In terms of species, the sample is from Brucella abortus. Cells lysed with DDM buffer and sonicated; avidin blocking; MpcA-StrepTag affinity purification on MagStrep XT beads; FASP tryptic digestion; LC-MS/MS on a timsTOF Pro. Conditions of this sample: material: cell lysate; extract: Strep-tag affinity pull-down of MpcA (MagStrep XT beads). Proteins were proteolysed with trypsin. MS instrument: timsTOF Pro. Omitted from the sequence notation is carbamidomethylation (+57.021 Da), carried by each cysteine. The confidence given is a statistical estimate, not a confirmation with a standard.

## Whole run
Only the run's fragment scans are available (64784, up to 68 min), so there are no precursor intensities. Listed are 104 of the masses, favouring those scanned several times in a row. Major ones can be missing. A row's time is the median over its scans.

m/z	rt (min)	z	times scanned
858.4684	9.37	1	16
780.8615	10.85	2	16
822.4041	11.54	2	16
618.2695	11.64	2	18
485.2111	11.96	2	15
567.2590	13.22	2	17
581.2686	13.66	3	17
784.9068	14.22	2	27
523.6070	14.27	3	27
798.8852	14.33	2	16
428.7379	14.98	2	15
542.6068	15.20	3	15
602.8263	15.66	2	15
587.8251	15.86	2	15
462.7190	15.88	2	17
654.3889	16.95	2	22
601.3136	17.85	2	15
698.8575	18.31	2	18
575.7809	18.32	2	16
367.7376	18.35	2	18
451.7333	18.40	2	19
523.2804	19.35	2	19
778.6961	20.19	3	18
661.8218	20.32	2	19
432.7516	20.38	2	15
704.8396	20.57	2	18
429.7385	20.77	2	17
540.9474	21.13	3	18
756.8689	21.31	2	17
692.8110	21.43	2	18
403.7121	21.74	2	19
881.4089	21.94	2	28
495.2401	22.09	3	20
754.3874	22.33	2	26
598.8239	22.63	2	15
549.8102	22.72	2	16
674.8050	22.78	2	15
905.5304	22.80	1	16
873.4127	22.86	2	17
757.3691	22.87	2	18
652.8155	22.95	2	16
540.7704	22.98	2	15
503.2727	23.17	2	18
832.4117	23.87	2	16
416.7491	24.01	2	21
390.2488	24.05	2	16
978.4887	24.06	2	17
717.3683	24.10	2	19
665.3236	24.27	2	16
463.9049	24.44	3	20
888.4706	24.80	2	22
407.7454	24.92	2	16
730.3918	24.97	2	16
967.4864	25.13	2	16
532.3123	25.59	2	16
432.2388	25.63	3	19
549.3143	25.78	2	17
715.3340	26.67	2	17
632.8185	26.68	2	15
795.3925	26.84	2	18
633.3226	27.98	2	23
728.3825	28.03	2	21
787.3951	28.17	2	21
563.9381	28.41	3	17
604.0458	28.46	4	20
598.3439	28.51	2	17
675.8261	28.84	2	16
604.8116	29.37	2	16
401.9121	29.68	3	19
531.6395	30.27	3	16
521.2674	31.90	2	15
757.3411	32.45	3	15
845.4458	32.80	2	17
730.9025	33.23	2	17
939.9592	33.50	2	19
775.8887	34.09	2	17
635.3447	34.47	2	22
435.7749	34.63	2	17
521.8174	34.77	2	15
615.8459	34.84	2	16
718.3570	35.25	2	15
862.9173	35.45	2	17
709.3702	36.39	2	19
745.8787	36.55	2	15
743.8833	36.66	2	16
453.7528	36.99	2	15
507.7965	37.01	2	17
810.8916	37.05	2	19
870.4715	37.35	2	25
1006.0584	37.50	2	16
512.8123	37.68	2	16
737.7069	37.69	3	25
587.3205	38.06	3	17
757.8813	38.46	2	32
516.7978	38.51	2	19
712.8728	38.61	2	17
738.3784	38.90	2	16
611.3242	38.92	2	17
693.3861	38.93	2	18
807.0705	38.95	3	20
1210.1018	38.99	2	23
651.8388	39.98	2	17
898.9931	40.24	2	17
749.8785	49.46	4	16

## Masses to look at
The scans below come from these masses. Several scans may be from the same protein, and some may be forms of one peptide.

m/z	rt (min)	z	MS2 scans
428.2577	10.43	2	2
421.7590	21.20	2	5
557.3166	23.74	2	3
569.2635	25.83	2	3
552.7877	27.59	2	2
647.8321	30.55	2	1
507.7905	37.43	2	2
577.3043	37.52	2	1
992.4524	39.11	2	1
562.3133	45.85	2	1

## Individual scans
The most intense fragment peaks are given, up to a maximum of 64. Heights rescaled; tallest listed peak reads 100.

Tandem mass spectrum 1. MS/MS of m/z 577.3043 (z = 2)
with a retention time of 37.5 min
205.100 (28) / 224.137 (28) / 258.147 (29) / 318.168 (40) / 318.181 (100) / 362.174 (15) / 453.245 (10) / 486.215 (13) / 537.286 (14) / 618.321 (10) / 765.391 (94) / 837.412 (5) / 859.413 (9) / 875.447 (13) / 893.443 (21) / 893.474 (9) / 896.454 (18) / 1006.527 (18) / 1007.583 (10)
ID: FLGAFGVDATR [0.99]
Source protein: Hydrolase, haloacid dehalogenase-like family (BruAb2_0966, Q576T7)
Fragment ions:
318.18 b3
618.32 y6
765.39 y7
875.45 y9-18
893.44 y9
1006.53 y10

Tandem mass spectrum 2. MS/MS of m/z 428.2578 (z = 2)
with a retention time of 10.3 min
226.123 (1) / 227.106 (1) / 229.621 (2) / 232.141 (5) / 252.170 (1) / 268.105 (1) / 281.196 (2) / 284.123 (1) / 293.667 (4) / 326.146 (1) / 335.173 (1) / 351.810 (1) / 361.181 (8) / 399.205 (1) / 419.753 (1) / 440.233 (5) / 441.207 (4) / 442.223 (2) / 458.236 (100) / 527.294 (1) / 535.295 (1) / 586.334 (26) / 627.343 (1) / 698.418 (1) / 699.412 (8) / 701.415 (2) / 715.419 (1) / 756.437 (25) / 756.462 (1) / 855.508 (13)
ID: VGLKPEGR [0.99]
Source protein: aminomethyltransferase (gcvT, Q578L1)
Fragment ions:
229.62 y4^2+
232.14 y2
252.17 b3-18
284.12 internal PEG
293.67 y5^2+
361.18 y3
440.23 y4-18
441.21 y4-17
458.24 y4
586.33 y5
699.41 y6
756.44 y7
855.51 p

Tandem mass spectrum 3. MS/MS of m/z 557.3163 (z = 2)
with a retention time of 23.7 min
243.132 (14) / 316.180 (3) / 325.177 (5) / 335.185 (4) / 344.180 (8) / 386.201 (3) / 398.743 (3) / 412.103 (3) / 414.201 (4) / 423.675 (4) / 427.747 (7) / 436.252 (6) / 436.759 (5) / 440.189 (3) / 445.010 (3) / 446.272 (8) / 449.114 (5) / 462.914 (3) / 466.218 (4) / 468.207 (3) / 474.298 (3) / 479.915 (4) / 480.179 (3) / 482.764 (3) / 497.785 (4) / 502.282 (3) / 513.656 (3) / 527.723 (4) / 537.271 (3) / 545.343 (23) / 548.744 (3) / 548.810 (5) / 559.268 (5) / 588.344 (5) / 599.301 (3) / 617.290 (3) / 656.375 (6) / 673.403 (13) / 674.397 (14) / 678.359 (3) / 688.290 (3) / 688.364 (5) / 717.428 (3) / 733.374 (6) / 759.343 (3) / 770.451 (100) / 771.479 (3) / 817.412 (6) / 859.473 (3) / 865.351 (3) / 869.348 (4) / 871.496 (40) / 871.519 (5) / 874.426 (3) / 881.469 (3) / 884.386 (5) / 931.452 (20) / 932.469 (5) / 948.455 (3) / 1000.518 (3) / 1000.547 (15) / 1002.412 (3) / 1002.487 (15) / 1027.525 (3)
ID: IETPQVVTAR [0.99]
Source protein: Ribosomal RNA small subunit methyltransferase G (rsmG, Q57AJ8)
Fragment ions:
243.13 b2
344.18 b3
427.75 y8-17^2+
436.25 y8^2+
446.27 y4
545.34 y5
548.81 p-17^2+
656.38 y6-17
673.40 y6
770.45 y7
871.50 y8
1000.55 y9
Probably co-isolated: LAGGEDVADLR/2 at m/z 558.29, with y6 688.36, y8 874.43, y9 931.45, y10 1002.49

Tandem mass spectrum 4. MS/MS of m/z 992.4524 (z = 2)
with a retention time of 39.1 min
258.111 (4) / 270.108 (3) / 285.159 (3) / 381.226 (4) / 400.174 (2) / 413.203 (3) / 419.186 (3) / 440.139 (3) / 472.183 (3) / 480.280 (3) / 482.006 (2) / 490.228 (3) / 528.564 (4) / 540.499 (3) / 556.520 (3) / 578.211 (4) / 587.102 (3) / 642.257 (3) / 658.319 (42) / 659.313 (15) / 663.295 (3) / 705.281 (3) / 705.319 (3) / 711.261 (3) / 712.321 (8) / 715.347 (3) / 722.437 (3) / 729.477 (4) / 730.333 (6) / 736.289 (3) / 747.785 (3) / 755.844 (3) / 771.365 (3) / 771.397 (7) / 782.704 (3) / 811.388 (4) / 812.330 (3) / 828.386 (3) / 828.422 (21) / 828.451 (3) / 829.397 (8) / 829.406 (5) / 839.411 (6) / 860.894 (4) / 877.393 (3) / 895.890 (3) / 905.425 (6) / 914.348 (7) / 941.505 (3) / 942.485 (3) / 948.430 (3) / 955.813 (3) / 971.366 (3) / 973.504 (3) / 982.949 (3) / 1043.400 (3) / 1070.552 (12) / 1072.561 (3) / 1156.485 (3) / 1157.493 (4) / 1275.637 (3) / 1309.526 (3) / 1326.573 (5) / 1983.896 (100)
ID: SGYTGEDGFEIGLPADEAR [0.90]
Source protein: aminomethyltransferase (gcvT, Q578L1)
Fragment ions:
490.23 y4
658.32 y6
771.40 y7
811.39 y8-17
828.42 y8
914.35 b9
941.51 y9
1043.40 b10
1070.55 y10
1156.49 b11
1157.49 b11 13C
1326.57 b13
1983.90 p

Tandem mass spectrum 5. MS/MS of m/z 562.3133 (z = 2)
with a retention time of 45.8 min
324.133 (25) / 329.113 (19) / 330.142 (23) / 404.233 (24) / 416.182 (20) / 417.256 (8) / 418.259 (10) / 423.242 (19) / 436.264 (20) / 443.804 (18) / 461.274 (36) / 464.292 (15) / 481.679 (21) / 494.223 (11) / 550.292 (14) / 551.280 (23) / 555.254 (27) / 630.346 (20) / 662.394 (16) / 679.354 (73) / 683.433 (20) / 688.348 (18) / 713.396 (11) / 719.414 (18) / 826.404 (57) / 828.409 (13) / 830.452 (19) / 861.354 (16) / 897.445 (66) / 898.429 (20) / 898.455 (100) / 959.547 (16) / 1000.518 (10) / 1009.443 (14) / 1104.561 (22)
ID: LIAFEDLFR [0.99]
Source protein: Ribosomal RNA small subunit methyltransferase G (rsmG, Q57AJ8)
Fragment ions:
550.29 y4
679.35 y5
826.40 y6
897.45 y7

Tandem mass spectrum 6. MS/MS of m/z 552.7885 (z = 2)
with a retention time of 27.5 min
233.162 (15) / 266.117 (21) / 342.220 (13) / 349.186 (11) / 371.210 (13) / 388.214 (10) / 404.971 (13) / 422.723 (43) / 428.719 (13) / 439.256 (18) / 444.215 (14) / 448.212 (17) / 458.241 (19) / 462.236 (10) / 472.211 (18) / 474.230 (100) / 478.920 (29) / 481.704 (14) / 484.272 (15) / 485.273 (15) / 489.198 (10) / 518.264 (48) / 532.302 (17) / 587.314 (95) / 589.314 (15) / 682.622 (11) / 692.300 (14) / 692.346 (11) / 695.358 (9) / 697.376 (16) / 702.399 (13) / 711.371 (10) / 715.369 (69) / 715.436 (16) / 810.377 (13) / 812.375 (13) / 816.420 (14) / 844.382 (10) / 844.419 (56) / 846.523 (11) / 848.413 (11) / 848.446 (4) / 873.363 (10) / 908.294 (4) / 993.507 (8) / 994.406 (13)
ID: FLEQISPDR [0.99]
Source protein: Hydrolase, haloacid dehalogenase-like family (BruAb2_0966, Q576T7)
Fragment ions:
233.16 a2
349.19 y6-18^2+
474.23 y4
518.26 b4
587.31 y5
697.38 y6-18
715.37 y6
844.42 y7

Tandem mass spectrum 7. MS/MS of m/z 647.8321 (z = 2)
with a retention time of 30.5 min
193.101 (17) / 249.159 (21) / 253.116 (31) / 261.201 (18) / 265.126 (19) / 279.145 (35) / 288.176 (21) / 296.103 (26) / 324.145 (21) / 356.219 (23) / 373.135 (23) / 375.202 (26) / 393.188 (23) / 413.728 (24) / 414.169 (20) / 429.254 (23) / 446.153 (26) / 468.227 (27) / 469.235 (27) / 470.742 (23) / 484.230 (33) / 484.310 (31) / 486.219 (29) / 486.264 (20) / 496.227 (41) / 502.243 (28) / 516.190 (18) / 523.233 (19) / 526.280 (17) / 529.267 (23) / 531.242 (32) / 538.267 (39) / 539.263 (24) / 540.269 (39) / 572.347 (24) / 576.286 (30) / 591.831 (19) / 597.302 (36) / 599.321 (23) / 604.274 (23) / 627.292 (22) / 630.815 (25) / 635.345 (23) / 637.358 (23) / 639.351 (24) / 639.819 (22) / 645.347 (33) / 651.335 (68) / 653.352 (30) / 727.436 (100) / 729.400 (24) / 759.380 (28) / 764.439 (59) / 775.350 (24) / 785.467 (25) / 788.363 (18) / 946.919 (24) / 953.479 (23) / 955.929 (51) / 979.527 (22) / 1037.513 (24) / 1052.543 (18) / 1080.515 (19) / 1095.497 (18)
ID: LSDNTLIAYER [0.90]
Source protein: Tyrosine recombinase XerC (xerC, Q57AY2)
Fragment ions:
531.24 b5
538.27 y4
539.26 y9-17^2+
627.29 b6-17
651.34 y5
764.44 y6
979.53 y8

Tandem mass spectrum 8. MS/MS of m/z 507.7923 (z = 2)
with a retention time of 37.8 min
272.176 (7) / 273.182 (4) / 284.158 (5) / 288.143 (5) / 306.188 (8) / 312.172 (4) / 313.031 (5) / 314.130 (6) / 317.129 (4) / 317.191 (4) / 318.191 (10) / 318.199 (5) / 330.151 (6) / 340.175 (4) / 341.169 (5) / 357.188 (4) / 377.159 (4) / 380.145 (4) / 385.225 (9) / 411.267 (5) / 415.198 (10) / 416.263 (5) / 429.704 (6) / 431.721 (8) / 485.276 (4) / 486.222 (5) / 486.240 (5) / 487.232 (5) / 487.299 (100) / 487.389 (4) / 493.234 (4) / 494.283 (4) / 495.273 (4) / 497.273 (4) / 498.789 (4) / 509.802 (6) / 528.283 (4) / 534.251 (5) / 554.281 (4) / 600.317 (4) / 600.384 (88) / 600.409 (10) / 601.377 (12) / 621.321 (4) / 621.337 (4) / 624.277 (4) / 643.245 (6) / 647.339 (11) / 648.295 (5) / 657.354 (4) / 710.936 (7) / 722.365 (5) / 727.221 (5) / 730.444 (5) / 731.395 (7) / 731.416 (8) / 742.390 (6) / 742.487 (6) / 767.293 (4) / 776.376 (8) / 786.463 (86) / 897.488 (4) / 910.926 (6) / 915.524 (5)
ID: VEWIGLAAR [0.99]
Source protein: aminomethyltransferase (gcvT, Q578L1)
Fragment ions:
317.19 y3
385.23 y7-17^2+
415.20 b3
487.30 y5
498.79 p-18^2+
528.28 b4
600.38 y6
786.46 y7
897.49 y8-18

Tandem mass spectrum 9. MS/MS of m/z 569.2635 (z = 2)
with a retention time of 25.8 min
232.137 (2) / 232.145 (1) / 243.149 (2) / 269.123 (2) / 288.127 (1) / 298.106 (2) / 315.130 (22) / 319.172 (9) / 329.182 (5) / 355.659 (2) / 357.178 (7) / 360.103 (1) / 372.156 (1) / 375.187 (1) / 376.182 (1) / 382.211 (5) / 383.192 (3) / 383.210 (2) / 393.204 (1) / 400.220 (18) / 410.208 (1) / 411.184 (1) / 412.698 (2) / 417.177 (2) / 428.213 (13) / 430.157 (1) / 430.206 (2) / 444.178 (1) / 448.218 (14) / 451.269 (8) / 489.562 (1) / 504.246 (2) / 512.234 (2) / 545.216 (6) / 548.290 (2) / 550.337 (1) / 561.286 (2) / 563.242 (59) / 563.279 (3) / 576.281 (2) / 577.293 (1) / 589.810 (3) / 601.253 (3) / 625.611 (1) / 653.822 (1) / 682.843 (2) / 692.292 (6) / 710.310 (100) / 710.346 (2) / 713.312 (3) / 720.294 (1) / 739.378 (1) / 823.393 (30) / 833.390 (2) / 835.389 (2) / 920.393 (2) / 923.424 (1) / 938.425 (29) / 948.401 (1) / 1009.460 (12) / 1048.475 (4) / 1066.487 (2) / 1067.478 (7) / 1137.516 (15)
ID: AGADLFDESGR [0.99]
Source protein: aminomethyltransferase (gcvT, Q578L1)
Fragment ions:
232.14 y2
315.13 b4
319.17 y3
355.66 y6^2+
357.18 internal GADL
400.22 a5
410.21 b5-18
428.21 b5
430.21 y4-18
448.22 y4
563.24 y5
692.29 y6-18
710.31 y6
823.39 y7
938.43 y8
1009.46 y9
1048.48 y10-18
1066.49 y10
1137.52 p

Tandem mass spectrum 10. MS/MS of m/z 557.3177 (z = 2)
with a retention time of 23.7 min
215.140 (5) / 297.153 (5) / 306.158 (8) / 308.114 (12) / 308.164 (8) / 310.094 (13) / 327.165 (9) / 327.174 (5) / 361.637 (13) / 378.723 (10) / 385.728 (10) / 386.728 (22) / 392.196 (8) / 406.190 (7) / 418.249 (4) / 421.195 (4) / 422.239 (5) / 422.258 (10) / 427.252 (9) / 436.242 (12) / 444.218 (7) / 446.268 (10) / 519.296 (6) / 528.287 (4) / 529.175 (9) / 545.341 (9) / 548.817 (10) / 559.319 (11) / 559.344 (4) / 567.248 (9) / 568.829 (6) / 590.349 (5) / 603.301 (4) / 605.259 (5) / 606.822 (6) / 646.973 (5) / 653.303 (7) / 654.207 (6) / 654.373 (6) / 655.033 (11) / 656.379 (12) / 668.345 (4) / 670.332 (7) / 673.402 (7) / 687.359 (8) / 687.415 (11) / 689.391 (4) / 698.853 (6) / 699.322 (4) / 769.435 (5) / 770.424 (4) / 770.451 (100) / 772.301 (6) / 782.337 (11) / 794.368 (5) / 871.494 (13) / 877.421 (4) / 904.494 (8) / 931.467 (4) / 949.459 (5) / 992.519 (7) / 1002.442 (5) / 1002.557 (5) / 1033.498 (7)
The same precursor as scan 3 and at about the same time. Shared peaks include that scan's y4, y5, y6, y7 and y8.
ID: IETPQVVTAR [0.99]
Source protein: Ribosomal RNA small subunit methyltransferase G (rsmG, Q57AJ8)
Fragment ions:
215.14 a2
327.17 internal TPQ
385.73 y7^2+
427.25 y8-18^2+
446.27 y4
545.34 y5
656.38 y6-17
673.40 y6
770.45 y7
871.49 y8

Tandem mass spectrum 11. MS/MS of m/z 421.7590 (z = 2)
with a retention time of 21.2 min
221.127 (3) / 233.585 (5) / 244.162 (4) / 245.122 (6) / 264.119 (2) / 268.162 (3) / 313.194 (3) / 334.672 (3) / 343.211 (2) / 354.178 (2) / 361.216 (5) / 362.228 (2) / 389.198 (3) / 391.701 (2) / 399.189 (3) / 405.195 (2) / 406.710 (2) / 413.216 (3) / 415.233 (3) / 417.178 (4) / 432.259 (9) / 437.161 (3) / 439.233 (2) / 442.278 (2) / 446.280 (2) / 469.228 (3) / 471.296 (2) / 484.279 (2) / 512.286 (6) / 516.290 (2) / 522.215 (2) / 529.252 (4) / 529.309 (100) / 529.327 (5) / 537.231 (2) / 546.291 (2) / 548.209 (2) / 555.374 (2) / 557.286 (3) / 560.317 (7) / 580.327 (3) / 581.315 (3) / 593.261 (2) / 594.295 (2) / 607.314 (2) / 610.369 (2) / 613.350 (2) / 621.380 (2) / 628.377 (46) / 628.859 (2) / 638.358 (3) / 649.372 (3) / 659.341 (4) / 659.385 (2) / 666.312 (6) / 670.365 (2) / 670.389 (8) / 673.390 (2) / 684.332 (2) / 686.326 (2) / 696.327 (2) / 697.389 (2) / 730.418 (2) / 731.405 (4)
ID: TIVPAVSR [0.99]
Source protein: Ribosomal RNA small subunit methyltransferase G (rsmG, Q57AJ8)
Fragment ions:
245.12 y2-17
343.21 y3-18
361.22 y3
362.23 y7-18^2+
415.23 y4-17
432.26 y4
512.29 y5-17
529.31 y5
610.37 y6-18
628.38 y6

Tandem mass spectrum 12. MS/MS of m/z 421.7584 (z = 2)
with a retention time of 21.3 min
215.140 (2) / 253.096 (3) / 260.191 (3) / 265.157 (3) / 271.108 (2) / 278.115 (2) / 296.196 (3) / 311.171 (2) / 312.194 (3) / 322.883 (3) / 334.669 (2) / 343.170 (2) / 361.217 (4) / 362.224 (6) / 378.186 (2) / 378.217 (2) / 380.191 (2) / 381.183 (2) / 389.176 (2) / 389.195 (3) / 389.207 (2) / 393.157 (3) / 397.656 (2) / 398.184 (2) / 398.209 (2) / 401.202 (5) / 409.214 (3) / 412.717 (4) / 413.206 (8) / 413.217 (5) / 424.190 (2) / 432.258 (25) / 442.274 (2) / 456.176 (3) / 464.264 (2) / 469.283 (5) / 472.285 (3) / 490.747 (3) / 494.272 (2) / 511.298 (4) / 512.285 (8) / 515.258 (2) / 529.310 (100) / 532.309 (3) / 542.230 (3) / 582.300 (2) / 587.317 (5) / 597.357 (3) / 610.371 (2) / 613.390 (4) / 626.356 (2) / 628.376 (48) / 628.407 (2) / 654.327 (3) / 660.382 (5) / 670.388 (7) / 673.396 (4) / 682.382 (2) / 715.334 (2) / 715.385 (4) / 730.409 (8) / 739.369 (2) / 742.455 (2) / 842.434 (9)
The same precursor as scan 11 and at about the same time. Recurring here: scan 11's y3, y4, y5 and y6.
ID: TIVPAVSR [0.99]
Source protein: Ribosomal RNA small subunit methyltransferase G (rsmG, Q57AJ8)
Fragment ions:
215.14 b2
265.16 y5^2+
296.20 b3-18
361.22 y3
362.22 y7-18^2+
432.26 y4
511.30 y5-18
512.29 y5-17
529.31 y5
610.37 y6-18
628.38 y6

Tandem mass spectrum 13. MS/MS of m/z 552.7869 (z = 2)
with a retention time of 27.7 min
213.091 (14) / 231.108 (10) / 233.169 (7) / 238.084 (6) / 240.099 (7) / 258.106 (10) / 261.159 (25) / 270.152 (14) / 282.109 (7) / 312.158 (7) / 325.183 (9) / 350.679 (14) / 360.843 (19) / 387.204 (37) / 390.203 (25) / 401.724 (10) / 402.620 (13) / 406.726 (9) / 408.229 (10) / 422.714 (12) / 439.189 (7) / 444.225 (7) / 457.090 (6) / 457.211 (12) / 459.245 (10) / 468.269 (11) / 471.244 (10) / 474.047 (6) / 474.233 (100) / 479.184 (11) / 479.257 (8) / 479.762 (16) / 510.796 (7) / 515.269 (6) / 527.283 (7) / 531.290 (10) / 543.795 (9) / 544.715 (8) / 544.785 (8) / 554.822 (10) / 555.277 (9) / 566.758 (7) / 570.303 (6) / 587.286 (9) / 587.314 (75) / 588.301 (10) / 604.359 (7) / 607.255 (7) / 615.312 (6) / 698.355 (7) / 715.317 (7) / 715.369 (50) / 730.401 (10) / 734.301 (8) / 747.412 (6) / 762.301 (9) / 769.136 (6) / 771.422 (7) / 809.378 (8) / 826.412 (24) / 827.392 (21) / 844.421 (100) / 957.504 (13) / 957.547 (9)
Same precursor as scan 6 and at about the same time. Recurring here: scan 6's y4, y5, y6 and y7.
ID: FLEQISPDR [0.99]
Source protein: Hydrolase, haloacid dehalogenase-like family (BruAb2_0966, Q576T7)
Fragment ions:
233.17 a2
261.16 b2
387.20 y3
390.20 b3
422.71 y7^2+
457.21 y4-17
474.23 y4
479.26 y8^2+
587.31 y5
698.36 y6-17
715.37 y6
826.41 y7-18
827.39 y7-17
844.42 y7
957.50 y8

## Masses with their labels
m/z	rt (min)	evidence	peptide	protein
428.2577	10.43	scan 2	VGLKPEGR	gcvT
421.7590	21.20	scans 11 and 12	TIVPAVSR	rsmG
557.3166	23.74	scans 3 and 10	IETPQVVTAR	rsmG
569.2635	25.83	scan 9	AGADLFDESGR	gcvT
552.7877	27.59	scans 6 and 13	FLEQISPDR	Hydrolase, haloacid dehalogenase-like family (Q576T7)
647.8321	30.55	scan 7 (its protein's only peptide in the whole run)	LSDNTLIAYER	xerC (rests on one peptide)
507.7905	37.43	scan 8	VEWIGLAAR	gcvT
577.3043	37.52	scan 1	FLGAFGVDATR	Hydrolase, haloacid dehalogenase-like family (Q576T7)
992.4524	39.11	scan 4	SGYTGEDGFEIGLPADEAR	gcvT
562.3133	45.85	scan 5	LIAFEDLFR	rsmG

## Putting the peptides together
- Scans 1, 6 and 13: 2 peptides of Hydrolase, haloacid dehalogenase-like family (BruAb2_0966, Q576T7). These scans cover residues 159-169 and 226-234 of its 234 residues.
- Scans 2, 4, 8 and 9: 4 peptides of aminomethyltransferase (gcvT, Q578L1). These scans cover residues 187-205, 217-225, 285-292 and 297-307 of its 367 residues.
- Scans 3, 5, 10, 11 and 12: 3 peptides of Ribosomal RNA small subunit methyltransferase G (rsmG, Q57AJ8). These scans cover residues 12-19, 25-33 and 135-144 of its 213 residues.